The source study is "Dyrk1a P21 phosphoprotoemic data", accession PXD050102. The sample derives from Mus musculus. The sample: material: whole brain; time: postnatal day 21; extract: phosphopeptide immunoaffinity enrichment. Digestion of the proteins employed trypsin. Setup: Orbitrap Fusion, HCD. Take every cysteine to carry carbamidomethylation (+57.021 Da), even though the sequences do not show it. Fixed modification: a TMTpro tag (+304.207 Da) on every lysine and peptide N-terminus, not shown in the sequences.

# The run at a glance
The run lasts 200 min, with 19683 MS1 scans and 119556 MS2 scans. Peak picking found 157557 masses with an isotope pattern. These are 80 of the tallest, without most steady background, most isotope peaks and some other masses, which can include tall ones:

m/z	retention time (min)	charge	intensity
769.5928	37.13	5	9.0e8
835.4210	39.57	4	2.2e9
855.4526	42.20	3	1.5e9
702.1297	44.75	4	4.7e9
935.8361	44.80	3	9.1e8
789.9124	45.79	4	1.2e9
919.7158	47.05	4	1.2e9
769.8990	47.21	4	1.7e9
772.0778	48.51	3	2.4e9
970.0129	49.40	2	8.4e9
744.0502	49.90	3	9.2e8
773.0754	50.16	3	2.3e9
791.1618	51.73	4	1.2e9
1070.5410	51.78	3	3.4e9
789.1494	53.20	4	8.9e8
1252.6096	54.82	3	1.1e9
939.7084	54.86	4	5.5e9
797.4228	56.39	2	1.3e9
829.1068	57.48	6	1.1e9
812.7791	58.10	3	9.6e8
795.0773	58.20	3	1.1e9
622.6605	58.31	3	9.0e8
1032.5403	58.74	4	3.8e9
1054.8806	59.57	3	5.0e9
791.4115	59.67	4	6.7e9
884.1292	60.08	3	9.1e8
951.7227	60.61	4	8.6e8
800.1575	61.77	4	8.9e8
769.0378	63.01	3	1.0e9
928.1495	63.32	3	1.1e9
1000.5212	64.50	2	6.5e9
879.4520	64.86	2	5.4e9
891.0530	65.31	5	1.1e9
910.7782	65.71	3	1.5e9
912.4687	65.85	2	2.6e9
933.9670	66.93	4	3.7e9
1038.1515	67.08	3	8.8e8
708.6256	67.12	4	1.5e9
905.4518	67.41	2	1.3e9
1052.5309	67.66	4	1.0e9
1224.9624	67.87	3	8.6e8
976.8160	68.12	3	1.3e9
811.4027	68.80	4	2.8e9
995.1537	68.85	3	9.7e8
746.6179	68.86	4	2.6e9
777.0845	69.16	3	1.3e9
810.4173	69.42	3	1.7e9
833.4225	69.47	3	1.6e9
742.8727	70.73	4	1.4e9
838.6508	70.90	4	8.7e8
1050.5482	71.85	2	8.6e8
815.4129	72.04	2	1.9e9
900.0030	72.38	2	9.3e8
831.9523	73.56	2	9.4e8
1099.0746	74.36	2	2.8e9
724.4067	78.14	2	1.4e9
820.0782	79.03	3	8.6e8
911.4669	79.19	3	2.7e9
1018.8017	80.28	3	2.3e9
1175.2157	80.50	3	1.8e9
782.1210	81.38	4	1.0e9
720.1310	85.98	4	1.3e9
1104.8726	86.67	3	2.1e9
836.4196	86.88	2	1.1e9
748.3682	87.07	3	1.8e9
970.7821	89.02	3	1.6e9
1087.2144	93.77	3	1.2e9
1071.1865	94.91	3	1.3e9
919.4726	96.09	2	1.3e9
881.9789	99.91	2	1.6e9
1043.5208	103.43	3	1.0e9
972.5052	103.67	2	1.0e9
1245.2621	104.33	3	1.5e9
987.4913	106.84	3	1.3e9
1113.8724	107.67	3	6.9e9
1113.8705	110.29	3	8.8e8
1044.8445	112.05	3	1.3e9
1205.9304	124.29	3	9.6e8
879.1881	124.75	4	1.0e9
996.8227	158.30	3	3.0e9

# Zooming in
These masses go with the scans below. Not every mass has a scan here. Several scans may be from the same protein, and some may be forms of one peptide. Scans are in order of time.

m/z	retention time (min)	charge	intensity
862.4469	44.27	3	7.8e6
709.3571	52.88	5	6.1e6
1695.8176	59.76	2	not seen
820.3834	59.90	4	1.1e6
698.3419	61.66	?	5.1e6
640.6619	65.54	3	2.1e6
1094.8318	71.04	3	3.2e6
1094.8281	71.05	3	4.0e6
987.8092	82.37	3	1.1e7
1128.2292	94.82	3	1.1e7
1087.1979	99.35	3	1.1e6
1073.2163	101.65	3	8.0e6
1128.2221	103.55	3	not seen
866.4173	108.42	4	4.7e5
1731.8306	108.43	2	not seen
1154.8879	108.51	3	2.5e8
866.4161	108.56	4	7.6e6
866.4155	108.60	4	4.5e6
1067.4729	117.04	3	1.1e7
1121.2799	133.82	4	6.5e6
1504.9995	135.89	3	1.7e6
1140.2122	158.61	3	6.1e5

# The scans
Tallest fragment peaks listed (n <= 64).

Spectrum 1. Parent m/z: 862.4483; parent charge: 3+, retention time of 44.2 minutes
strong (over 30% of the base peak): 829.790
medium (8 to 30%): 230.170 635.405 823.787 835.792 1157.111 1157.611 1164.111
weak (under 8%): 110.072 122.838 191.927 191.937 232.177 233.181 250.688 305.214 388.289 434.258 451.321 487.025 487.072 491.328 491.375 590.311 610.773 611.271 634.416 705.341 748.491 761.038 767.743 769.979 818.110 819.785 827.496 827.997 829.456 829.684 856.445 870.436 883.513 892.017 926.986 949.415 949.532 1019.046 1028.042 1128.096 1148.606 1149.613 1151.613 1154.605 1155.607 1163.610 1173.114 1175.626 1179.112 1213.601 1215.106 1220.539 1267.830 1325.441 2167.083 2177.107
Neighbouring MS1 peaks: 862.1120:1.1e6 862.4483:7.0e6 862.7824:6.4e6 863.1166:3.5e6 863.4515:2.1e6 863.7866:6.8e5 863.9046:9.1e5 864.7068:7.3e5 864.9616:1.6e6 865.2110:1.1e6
Best hit: ESS[Phospho]DEDRDSKLPSK 0.60; else ES[Phospho]SDEDRDSKLPSK 0.40
Source protein: Rab-like protein 6 (Rabl6, Q5U3K5)
Peaks accounted for, assuming the first: {"305.214": "whole tag", "434.258": "b(1)", "451.321": "y(1)", "590.311": "b(3)-H3PO4", "610.773": "b(8)-H3PO4^2", "611.271": "b(8)-H3PO4^2+i", "634.416": "y(6)^2", "635.405": "y(3)", "705.341": "b(4)-H3PO4", "748.491": "y(4)", "769.979": "y(8)^2", "827.496": "y(9)^2", "827.997": "y(9)^2+i", "829.790": "precursor-H3PO4^3", "856.445": "precursor-H2O^3", "870.436": "b(10)-H3PO4^2", "892.017": "y(10)^2", "926.986": "b(11)-H3PO4^2", "949.415": "b(6)-H3PO4", "949.532": "y(11)^2", "1220.539": "b(8)-H3PO4", "1267.830": "y(6)"}

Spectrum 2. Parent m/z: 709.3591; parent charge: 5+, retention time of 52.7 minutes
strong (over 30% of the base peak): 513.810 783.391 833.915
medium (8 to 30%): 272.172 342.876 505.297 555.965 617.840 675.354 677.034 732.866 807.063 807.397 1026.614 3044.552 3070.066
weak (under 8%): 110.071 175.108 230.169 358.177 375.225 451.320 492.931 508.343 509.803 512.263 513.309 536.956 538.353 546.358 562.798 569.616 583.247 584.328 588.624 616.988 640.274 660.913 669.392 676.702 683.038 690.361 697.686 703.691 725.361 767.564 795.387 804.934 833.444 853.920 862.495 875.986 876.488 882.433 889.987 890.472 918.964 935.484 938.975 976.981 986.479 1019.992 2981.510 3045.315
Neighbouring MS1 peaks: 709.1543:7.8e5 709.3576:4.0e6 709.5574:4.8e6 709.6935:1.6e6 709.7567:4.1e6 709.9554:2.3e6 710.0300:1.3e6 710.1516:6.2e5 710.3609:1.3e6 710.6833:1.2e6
Best hit: RAPTRGT[Phospho]PPWSDGLTTDDSERPQEGK 0.90; else RAPT[Phospho]RGTPPWSDGLTTDDSERPQEGK 0.05
Source protein: Rab-like protein 6 (Rabl6, Q5U3K5)
Peaks accounted for, assuming the first: {"451.320": "y(1)", "508.343": "y(2)", "509.803": "y(6)^2", "513.810": "b(7)-H3PO4^2", "562.798": "b(7)^2", "569.616": "b(12)^3", "583.247": "int PPWSD", "588.624": "b(13)^3", "617.840": "y(8)^2", "640.274": "int PPWSDG", "675.354": "y(9)^2", "732.866": "y(10)^2", "783.391": "y(11)^2", "804.934": "b(12)-H3PO4^2", "807.063": "y(19)^3", "807.397": "y(19)^3+i", "833.444": "b(13)-H3PO4^2", "833.915": "y(12)^2", "853.920": "b(12)^2", "862.495": "y(5)", "882.433": "b(13)^2", "889.987": "b(14)-H3PO4^2", "918.964": "y(14)^2", "938.975": "b(14)^2", "1019.992": "y(16)^2", "1026.614": "b(7)-H3PO4"}

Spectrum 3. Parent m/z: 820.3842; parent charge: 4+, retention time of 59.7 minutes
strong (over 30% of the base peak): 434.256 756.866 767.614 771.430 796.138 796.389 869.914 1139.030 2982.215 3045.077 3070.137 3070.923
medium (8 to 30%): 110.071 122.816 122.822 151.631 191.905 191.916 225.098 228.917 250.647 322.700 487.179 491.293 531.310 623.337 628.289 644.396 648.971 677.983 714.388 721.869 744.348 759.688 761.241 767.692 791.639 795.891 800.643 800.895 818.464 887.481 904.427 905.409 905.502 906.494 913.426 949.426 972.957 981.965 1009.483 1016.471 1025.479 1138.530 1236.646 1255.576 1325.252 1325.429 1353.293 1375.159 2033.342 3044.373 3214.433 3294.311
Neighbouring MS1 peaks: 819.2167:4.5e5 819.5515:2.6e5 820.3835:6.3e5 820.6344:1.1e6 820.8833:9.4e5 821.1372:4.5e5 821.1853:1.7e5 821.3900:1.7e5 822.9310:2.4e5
Best hit: EPLSSSPFSHS[Phospho]PETRPPTSEGPCTGPR 0.90
Source protein: 4.1G protein (Epb41l2, Q811C0)
Peaks accounted for: {"110.071": "imm(H)", "434.256": "b(1)", "531.310": "b(2)", "628.289": "y(12)^2", "644.396": "b(3)", "721.869": "b(11)-H3PO4^2", "744.348": "y(7)", "756.866": "y(14)^2", "795.891": "precursor-H3PO4^4", "796.138": "precursor-H3PO4^4+i", "796.389": "precursor-H3PO4^4+2i", "818.464": "b(5)", "869.914": "y(16)^2", "887.481": "b(6)-H2O", "904.427": "y(17)-H3PO4^2", "972.957": "y(18)-H3PO4^2", "1016.471": "y(19)-H3PO4^2", "1138.530": "y(21)-H3PO4^2", "1236.646": "b(9)", "1255.576": "y(12)"}

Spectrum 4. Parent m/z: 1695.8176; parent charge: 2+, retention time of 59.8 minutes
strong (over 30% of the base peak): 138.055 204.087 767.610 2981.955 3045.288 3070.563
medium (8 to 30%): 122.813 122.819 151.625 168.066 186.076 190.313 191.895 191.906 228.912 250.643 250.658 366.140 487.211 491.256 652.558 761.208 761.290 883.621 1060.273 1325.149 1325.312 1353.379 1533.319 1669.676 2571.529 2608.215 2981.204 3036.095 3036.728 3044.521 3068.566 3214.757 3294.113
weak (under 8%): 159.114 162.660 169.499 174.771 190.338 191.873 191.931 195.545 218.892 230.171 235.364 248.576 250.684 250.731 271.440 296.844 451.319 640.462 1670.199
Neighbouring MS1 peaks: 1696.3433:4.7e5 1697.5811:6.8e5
Best hit: unknown

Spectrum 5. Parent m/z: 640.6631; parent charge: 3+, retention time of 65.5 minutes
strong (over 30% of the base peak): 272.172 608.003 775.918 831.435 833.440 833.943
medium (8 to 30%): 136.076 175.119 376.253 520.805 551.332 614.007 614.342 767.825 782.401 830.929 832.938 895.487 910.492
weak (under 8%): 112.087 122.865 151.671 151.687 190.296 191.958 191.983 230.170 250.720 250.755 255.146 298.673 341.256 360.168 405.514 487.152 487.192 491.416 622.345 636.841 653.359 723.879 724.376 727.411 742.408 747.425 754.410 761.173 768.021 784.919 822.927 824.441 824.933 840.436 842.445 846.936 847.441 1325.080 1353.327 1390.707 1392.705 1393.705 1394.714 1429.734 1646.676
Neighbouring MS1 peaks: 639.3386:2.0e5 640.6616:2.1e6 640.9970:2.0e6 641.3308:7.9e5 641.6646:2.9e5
Best hit: AYGGELYGRPLS[Phospho]PR 0.99
Source protein: TANK-binding kinase 1-binding protein 1 (Tbkbp1, A2A9T0)
Peaks accounted for: {"112.087": "imm(R-NH3)", "136.076": "imm(Y)", "175.119": "y(1)", "255.146": "y(2)-NH3", "272.172": "y(2)", "376.253": "b(1)", "520.805": "y(9)-H3PO4^2", "551.332": "y(5)-H3PO4", "608.003": "precursor-H3PO4^3", "653.359": "b(4)", "723.879": "y(13)-H3PO4^2", "724.376": "y(13)-H3PO4^2+i", "754.410": "a(5)", "775.918": "b(12)-H3PO4^2", "782.401": "b(5)", "824.441": "b(13)-H3PO4^2", "895.487": "b(6)"}

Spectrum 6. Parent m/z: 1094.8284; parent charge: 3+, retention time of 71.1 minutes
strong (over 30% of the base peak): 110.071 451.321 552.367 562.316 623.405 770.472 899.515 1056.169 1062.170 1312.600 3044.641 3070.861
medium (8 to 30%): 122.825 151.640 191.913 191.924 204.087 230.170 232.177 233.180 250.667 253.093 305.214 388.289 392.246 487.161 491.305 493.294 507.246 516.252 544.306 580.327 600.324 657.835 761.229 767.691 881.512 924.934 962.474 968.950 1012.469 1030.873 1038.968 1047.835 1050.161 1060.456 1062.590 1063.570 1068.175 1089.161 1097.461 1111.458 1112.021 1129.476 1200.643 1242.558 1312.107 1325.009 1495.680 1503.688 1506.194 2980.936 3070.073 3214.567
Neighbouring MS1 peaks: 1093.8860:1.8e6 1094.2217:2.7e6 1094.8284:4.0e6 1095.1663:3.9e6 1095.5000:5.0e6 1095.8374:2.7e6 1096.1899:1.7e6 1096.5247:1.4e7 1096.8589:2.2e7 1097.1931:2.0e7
Best hit: STS[Phospho]PTSDSISSSSSSADDHYEFATK 0.60; else STSPT[Phospho]SDSISSSSSSADDHYEFATK 0.25; else STSPTS[Phospho]DSISSSSSSADDHYEFATK 0.15
Source protein: Forkhead box protein N3 (Foxn3, Q499D0)
Peaks accounted for, assuming the first: {"110.071": "imm(H)", "253.093": "int DH", "305.214": "whole tag", "392.246": "b(1)", "451.321": "y(1)", "493.294": "b(2)", "552.367": "y(2)", "562.316": "b(3)-H3PO4", "600.324": "y(7)^2", "623.405": "y(3)", "657.835": "y(8)^2", "770.472": "y(4)", "881.512": "y(5)-H2O", "899.515": "y(5)", "924.934": "y(14)^2", "962.474": "b(7)-H3PO4", "1060.456": "b(7)", "1062.170": "precursor-H3PO4^3", "1062.590": "y(6)", "1089.161": "precursor-NH3^3", "1112.021": "y(18)^2", "1129.476": "b(8)-H2O", "1242.558": "b(9)-H2O", "1312.107": "y(22)^2", "1312.600": "y(22)^2+i"}

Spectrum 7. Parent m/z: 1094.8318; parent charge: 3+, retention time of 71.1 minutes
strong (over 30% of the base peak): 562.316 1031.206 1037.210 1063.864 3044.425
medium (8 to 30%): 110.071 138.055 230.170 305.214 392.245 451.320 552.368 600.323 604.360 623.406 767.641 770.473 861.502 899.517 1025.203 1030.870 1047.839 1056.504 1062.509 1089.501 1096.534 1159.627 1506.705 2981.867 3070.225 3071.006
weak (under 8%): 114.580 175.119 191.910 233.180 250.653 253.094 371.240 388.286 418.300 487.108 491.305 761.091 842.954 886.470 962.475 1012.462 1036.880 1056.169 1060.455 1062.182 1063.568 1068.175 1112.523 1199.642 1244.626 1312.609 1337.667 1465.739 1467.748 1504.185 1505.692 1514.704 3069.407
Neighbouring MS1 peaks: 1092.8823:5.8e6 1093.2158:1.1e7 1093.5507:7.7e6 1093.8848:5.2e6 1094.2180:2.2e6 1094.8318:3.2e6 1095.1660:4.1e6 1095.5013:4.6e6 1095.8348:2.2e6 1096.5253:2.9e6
Best hit: STS[Phospho]PTSDSISSSSSSADDHYEFATK 0.75; else ST[Phospho]SPTSDSISSSSSSADDHYEFATK 0.10
Source protein: Forkhead box protein N3 (Foxn3, Q499D0), if the peptide is right
Peaks accounted for, assuming the first: {"110.071": "imm(H)", "305.214": "whole tag", "392.245": "b(1)", "451.320": "y(1)", "552.368": "y(2)", "562.316": "b(3)-H3PO4", "600.323": "y(7)^2", "623.406": "y(3)", "770.473": "y(4)", "899.517": "y(5)", "962.475": "b(7)-H3PO4", "1060.455": "b(7)", "1062.182": "precursor-H3PO4^3", "1062.509": "precursor-H3PO4^3+i", "1199.642": "y(7)"}

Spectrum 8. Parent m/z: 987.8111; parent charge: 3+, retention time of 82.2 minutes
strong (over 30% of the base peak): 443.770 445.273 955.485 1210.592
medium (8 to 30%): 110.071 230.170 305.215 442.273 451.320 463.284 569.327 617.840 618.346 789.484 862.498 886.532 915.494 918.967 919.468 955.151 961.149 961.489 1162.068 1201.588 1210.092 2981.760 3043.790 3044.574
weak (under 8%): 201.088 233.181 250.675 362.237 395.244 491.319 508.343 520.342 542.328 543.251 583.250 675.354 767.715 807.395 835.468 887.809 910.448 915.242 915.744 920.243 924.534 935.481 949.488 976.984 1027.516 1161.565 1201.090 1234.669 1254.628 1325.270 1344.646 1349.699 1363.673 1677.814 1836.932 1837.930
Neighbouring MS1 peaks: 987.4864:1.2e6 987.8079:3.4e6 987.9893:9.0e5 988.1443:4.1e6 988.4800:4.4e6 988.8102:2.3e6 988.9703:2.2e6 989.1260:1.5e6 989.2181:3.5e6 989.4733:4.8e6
Compared with scan 2, this peptide measures about 581.35 Da lighter. The peaks in common include scan 2's y(1), y(2), y(5), y(8)^2, y(9)^2 and y(14)^2.
Best hit: GT[Phospho]PPWSDGLTTDDSERPQEGK 0.90
Source protein: Rab-like protein 6 (Rabl6, Q5U3K5)
Peaks accounted for: {"305.215": "whole tag", "362.237": "b(1)", "445.273": "b(2)-H3PO4", "451.320": "y(1)", "491.319": "y(2)-NH3", "508.343": "y(2)", "542.328": "b(3)-H3PO4", "543.251": "b(2)", "583.250": "int PPWSD", "617.840": "y(8)^2", "618.346": "y(8)^2+i", "675.354": "y(9)^2", "862.498": "y(5)", "910.448": "y(14)-NH3^2", "918.967": "y(14)^2", "919.468": "y(14)^2+i", "955.151": "precursor-H3PO4^3", "955.485": "precursor-H3PO4^3+i", "1027.516": "b(7)-H3PO4", "1161.565": "y(18)^2", "1162.068": "y(18)^2+i", "1201.090": "y(19)-H2O^2", "1201.588": "y(19)-NH3^2", "1210.092": "y(19)^2", "1210.592": "y(19)^2+i", "1234.669": "y(8)", "1349.699": "y(9)", "1836.932": "y(14)", "1837.930": "y(14)+i"}

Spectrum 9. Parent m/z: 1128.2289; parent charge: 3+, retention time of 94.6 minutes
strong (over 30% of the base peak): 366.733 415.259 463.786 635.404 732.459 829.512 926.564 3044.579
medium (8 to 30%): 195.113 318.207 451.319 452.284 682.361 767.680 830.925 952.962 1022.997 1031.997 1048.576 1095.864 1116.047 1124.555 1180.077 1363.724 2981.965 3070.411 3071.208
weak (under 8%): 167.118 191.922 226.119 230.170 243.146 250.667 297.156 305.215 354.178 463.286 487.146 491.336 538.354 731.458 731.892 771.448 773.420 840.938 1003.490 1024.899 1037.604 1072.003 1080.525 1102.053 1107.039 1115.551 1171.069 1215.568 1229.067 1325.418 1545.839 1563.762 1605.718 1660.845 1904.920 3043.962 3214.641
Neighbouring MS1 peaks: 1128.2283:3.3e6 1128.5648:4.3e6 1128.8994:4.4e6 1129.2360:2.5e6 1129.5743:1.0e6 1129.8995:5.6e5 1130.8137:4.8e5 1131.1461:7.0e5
Best hit: FPVREDLSDVT[Phospho]DEDTGPAQPPPPSK 0.99
Source protein: Rab-like protein 6 (Rabl6, Q5U3K5)
Peaks accounted for: {"167.118": "int PP-CO", "195.113": "int PP", "226.119": "int QP", "297.156": "int PAQ", "305.215": "whole tag", "318.207": "y(3)^2", "354.178": "int GPAQ", "366.733": "y(4)^2", "415.259": "y(5)^2", "451.319": "y(1)", "452.284": "b(1)", "463.786": "y(6)^2", "538.354": "y(2)", "635.404": "y(3)", "682.361": "b(9)^2", "731.892": "b(10)^2", "732.459": "y(4)", "773.420": "b(11)-H3PO4^2", "829.512": "y(5)", "830.925": "b(12)-H3PO4^2", "926.564": "y(6)", "952.962": "b(14)-H3PO4^2", "1003.490": "b(15)-H3PO4^2", "1031.997": "b(16)-H3PO4^2", "1037.604": "y(7)-NH3", "1048.576": "b(6)", "1080.525": "b(17)-H3PO4^2", "1116.047": "b(18)-H3PO4^2", "1180.077": "b(19)-H3PO4^2", "1229.067": "b(19)^2", "1363.724": "b(9)", "1545.839": "b(11)-H3PO4", "1660.845": "b(12)-H3PO4", "1904.920": "b(14)-H3PO4"}

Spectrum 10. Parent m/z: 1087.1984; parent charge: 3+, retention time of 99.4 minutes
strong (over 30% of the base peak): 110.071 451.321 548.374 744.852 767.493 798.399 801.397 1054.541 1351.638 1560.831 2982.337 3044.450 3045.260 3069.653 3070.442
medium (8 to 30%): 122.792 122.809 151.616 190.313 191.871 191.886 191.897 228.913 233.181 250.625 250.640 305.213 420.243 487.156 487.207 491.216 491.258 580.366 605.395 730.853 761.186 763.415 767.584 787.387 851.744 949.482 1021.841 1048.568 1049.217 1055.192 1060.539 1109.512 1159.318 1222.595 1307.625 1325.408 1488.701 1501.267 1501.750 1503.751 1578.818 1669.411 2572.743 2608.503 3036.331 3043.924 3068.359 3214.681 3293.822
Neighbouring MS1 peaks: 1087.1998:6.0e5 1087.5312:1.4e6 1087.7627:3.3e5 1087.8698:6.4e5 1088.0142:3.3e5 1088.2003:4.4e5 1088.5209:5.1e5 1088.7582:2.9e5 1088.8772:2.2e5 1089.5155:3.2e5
Best hit: DEITGECLEHLPSSIETGGSQS[Phospho]PK 0.75; else DEITGECLEHLPSSIETGGS[Phospho]QSPK 0.05
Source protein: Protein artemis (Dclre1c, Q8K4J0)
Peaks accounted for, assuming the first: {"110.071": "imm(H)", "305.213": "whole tag", "420.243": "b(1)", "451.321": "y(1)", "548.374": "y(2)", "744.852": "b(10)^2", "763.415": "b(4)", "801.397": "b(11)^2", "949.482": "b(6)", "1054.541": "precursor-H3PO4^3", "1109.512": "b(7)", "1222.595": "b(8)", "1307.625": "b(22)-H3PO4^2", "1351.638": "b(9)", "1488.701": "b(10)", "1560.831": "y(13)-H3PO4"}

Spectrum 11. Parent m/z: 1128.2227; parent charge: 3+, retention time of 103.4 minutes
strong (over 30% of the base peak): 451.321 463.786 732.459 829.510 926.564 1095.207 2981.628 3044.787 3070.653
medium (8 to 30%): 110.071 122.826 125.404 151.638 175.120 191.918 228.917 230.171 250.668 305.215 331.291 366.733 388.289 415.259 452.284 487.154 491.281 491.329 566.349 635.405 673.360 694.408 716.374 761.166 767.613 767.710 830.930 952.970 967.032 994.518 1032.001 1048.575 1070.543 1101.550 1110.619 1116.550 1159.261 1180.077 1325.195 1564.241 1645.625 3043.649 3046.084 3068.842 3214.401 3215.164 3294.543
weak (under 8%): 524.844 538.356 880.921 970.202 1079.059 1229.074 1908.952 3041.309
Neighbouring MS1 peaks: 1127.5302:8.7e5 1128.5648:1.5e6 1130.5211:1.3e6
The same precursor as scan 9, but 9 min later. A modification may sit on another residue here, which would move the fragments between the two sites. The peaks in common include that scan's y(2), y(3), y(4), y(4)^2, y(5), y(5)^2, y(6) and y(6)^2.
Best hit: FPVREDLS[Phospho]DVTDEDTGPAQPPPPSK 0.98
Source protein: Rab-like protein 6 (Rabl6, Q5U3K5)
Peaks accounted for: {"305.215": "whole tag", "366.733": "y(4)^2", "415.259": "y(5)^2", "451.321": "y(1)", "452.284": "b(1)", "463.786": "y(6)^2", "538.356": "y(2)", "635.405": "y(3)", "673.360": "b(9)-H3PO4^2", "732.459": "y(4)", "829.510": "y(5)", "830.930": "b(12)-H3PO4^2", "926.564": "y(6)", "952.970": "b(14)-H3PO4^2", "1032.001": "b(16)-H3PO4^2", "1048.575": "b(6)", "1180.077": "b(19)-H3PO4^2"}

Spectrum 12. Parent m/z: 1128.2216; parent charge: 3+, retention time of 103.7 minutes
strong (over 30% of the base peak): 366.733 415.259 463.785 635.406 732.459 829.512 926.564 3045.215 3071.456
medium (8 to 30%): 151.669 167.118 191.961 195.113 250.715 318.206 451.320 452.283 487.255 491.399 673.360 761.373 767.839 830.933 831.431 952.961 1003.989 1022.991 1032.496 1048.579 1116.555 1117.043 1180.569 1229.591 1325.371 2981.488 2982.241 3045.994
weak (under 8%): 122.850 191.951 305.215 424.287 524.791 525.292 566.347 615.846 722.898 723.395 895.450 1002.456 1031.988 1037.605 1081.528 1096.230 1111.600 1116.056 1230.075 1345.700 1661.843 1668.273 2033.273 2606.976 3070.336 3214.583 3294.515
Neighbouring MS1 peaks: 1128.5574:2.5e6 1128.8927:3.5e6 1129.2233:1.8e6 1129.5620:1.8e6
The same precursor as scan 11 and at about the same time. The peaks in common include that scan's y(1), y(3), y(4), y(4)^2, y(5), y(5)^2, y(6) and y(6)^2.
Best hit: FPVREDLS[Phospho]DVTDEDTGPAQPPPPSK 0.99
Source protein: Rab-like protein 6 (Rabl6, Q5U3K5)
Peaks accounted for: {"167.118": "int PP-CO", "195.113": "int PP", "305.215": "whole tag", "318.206": "y(3)^2", "366.733": "y(4)^2", "415.259": "y(5)^2", "424.287": "a(1)", "451.320": "y(1)", "452.283": "b(1)", "463.785": "y(6)^2", "524.791": "b(6)^2", "525.292": "b(6)^2+i", "615.846": "b(8)-H3PO4^2", "635.406": "y(3)", "673.360": "b(9)-H3PO4^2", "722.898": "b(10)-H3PO4^2", "723.395": "b(10)-H3PO4^2+i", "732.459": "y(4)", "829.512": "y(5)", "830.933": "b(12)-H3PO4^2", "831.431": "b(12)-H3PO4^2+i", "895.450": "b(13)-H3PO4^2", "926.564": "y(6)", "952.961": "b(14)-H3PO4^2", "1037.605": "y(7)-NH3", "1048.579": "b(6)", "1345.700": "b(9)-H3PO4"}

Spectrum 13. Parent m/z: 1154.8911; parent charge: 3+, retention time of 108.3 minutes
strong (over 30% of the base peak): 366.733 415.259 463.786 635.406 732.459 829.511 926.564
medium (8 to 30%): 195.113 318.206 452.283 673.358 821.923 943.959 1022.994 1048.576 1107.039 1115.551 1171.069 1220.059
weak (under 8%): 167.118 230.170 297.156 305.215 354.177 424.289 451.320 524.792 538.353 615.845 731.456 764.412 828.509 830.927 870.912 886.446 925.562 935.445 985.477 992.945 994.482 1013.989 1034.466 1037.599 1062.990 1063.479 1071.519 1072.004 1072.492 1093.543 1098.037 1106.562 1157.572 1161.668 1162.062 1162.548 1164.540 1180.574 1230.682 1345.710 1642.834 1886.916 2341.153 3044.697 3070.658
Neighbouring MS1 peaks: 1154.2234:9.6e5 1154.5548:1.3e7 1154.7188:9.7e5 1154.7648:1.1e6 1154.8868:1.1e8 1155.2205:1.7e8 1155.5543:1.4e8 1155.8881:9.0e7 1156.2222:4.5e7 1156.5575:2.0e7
Against scan 9, the neutral mass is about 79.99 Da heavier. The peaks in common include scan 9's y(3), y(3)^2, y(4), y(4)^2, y(5), y(5)^2, y(6) and y(6)^2.
Best hit: FPVREDLS[Phospho]DVT[Phospho]DEDTGPAQPPPPSK 0.95
Source protein: Rab-like protein 6 (Rabl6, Q5U3K5)
Peaks accounted for: {"167.118": "int PP-CO", "195.113": "int PP", "297.156": "int PAQ", "305.215": "whole tag", "318.206": "y(3)^2", "354.177": "int GPAQ", "366.733": "y(4)^2", "415.259": "y(5)^2", "424.289": "a(1)", "451.320": "y(1)", "452.283": "b(1)", "463.786": "y(6)^2", "524.792": "b(6)^2", "538.353": "y(2)", "615.845": "b(8)-H3PO4^2", "635.406": "y(3)", "673.358": "b(9)-H3PO4^2", "732.459": "y(4)", "829.511": "y(5)", "870.912": "b(12)-H3PO4^2", "926.564": "y(6)", "992.945": "b(14)-H3PO4^2", "1037.599": "y(7)-NH3", "1048.576": "b(6)", "1161.668": "b(7)", "1220.059": "b(19)-H3PO4^2", "1230.682": "b(8)-H3PO4", "1345.710": "b(9)-H3PO4"}

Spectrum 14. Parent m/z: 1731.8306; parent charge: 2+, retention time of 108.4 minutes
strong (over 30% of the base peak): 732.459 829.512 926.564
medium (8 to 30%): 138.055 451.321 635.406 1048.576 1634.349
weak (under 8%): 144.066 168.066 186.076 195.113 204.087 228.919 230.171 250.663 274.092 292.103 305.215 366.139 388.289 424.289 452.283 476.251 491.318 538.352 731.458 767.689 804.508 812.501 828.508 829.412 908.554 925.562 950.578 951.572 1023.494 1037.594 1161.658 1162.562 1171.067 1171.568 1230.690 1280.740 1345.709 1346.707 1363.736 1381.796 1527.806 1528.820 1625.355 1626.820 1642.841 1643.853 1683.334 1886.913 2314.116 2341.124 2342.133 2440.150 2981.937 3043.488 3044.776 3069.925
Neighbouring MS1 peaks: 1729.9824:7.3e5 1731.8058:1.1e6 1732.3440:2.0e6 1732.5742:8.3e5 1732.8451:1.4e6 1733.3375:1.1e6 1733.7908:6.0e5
The same neutral mass as scan 13, in a different charge state and at about the same time. A modification may sit on another residue here, which would move the fragments between the two sites. The peaks in common include scan 13's b(6), b(7), y(1), y(2), y(3), y(4), y(5) and y(6).
Best hit: FPVREDLSDVT[Phospho]DEDT[Phospho]GPAQPPPPSK 0.70; else FPVREDLS[Phospho]DVTDEDT[Phospho]GPAQPPPPSK 0.15; else FPVREDLS[Phospho]DVT[Phospho]DEDTGPAQPPPPSK 0.05
Source protein: Rab-like protein 6 (Rabl6, Q5U3K5)
Peaks accounted for, assuming the first: {"195.113": "int PP", "305.215": "whole tag", "424.289": "a(1)", "451.321": "y(1)", "452.283": "b(1)", "476.251": "int PPPPS", "538.352": "y(2)", "635.406": "y(3)", "732.459": "y(4)", "804.508": "b(4)", "829.512": "y(5)", "908.554": "y(6)-H2O", "926.564": "y(6)", "1037.594": "y(7)-NH3", "1048.576": "b(6)", "1161.658": "b(7)", "1230.690": "b(8)-H2O", "1345.709": "b(9)-H2O", "1346.707": "b(9)-H2O+i"}

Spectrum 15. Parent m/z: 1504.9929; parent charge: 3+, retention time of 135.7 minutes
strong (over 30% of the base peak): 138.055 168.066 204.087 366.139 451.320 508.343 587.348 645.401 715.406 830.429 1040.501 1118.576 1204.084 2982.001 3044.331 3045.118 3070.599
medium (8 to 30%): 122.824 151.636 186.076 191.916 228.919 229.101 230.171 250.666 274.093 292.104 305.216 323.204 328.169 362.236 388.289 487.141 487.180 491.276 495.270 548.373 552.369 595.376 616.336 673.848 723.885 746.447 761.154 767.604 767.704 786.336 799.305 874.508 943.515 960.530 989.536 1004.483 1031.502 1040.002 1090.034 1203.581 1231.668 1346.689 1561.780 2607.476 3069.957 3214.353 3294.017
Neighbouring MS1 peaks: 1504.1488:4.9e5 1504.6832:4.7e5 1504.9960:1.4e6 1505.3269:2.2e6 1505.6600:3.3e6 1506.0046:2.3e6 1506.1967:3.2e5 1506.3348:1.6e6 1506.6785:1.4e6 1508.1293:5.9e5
Best hit: GPQQDS[Phospho]DS[Phospho]DDGEALGGNPMVAGFQDDVDIEDQTHGK 0.90
Source protein: Rab-like protein 6 (Rabl6, Q5U3K5)
Peaks accounted for: {"305.216": "whole tag", "323.204": "y(3)^2", "328.169": "int PMV", "362.236": "b(1)", "451.320": "y(1)", "495.270": "y(6)^2", "508.343": "y(2)", "587.348": "b(3)", "616.336": "y(8)^2", "645.401": "y(3)", "673.848": "y(9)^2", "715.406": "b(4)", "746.447": "y(4)", "830.429": "b(5)", "874.508": "y(5)", "989.536": "y(6)", "1004.483": "y(15)^2", "1040.002": "y(16)^2", "1040.501": "y(16)^2+i", "1118.576": "y(7)", "1203.581": "y(19)^2", "1204.084": "y(19)^2+i", "1231.668": "y(8)", "1346.689": "y(9)"}

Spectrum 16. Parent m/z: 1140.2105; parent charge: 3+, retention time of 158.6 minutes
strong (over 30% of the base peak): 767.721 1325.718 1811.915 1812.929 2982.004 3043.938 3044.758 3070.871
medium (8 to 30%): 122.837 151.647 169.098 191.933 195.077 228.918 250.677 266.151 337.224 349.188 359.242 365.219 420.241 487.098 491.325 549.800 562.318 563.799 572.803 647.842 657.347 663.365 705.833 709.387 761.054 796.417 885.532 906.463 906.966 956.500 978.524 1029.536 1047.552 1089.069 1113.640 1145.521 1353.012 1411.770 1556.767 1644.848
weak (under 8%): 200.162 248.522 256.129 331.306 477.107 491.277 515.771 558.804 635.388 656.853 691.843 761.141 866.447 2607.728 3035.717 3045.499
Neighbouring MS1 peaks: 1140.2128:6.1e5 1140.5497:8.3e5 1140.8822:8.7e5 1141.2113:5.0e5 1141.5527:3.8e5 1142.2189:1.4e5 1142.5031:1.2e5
Best hit: DAAFSS[Phospho]LS[Phospho]PPAVPASACPDLDLHYLALR 0.95
Source protein: TANK-binding kinase 1-binding protein 1 (Tbkbp1, A2A9T0)
Peaks accounted for: {"256.129": "int PAS", "266.151": "int PPA", "359.242": "y(3)", "365.219": "int PPAV", "420.241": "b(1)", "491.277": "b(2)", "562.318": "b(3)", "635.388": "y(5)", "663.365": "y(11)^2", "709.387": "b(4)", "796.417": "b(5)", "885.532": "y(7)", "906.463": "y(16)^2", "906.966": "y(16)^2+i", "978.524": "b(7)-H3PO4", "1113.640": "y(9)", "1145.521": "b(8)-H3PO4", "1325.718": "y(11)", "1556.767": "y(13)", "1811.915": "y(16)", "1812.929": "y(16)+i"}

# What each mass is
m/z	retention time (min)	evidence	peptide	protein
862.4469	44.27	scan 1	ESS[Phospho]DEDRDSKLPSK (site uncertain)	Rabl6
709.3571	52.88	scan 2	RAPTRGT[Phospho]PPWSDGLTTDDSERPQEGK (site uncertain)	Rabl6
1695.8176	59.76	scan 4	unknown	-
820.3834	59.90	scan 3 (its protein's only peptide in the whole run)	EPLSSSPFSHS[Phospho]PETRPPTSEGPCTGPR	Epb41l2 (rests on one peptide)
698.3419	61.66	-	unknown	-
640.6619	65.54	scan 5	AYGGELYGRPLS[Phospho]PR	Tbkbp1
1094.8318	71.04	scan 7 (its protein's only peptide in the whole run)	STS[Phospho]PTSDSISSSSSSADDHYEFATK (uncertain)	Foxn3, if the peptide is right (rests on one peptide)
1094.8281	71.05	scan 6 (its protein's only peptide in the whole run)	STS[Phospho]PTSDSISSSSSSADDHYEFATK (site uncertain)	Foxn3 (rests on one peptide)
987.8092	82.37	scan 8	GT[Phospho]PPWSDGLTTDDSERPQEGK	Rabl6
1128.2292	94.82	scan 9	FPVREDLSDVT[Phospho]DEDTGPAQPPPPSK	Rabl6
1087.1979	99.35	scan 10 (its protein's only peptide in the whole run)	DEITGECLEHLPSSIETGGSQS[Phospho]PK (site uncertain)	Dclre1c (rests on one peptide)
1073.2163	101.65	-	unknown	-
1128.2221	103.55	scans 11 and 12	FPVREDLS[Phospho]DVTDEDTGPAQPPPPSK	Rabl6
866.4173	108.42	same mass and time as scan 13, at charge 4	FPVREDLS[Phospho]DVT[Phospho]DEDTGPAQPPPPSK	Rabl6
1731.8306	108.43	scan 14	FPVREDLSDVT[Phospho]DEDT[Phospho]GPAQPPPPSK (site uncertain)	Rabl6
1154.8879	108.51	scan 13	FPVREDLS[Phospho]DVT[Phospho]DEDTGPAQPPPPSK	Rabl6
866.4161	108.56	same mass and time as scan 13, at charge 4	FPVREDLS[Phospho]DVT[Phospho]DEDTGPAQPPPPSK	Rabl6
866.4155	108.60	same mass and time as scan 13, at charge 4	FPVREDLS[Phospho]DVT[Phospho]DEDTGPAQPPPPSK	Rabl6
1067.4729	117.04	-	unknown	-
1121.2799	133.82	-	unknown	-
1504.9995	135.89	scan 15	GPQQDS[Phospho]DS[Phospho]DDGEALGGNPMVAGFQDDVDIEDQTHGK	Rabl6
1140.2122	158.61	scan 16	DAAFSS[Phospho]LS[Phospho]PPAVPASACPDLDLHYLALR	Tbkbp1

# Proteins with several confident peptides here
- Scans 1, 2, 8, 9, 11, 12, 13, 14 and 15: 5 peptides of Rab-like protein 6 (Rabl6, Q5U3K5). These scans cover residues 431-466, 520-545, 587-611 and 636-649 of its 725 residues.
- Scans 5 and 16: 2 peptides of TANK-binding kinase 1-binding protein 1 (Tbkbp1, A2A9T0). These scans cover residues 177-204 and 489-502 of its 611 residues.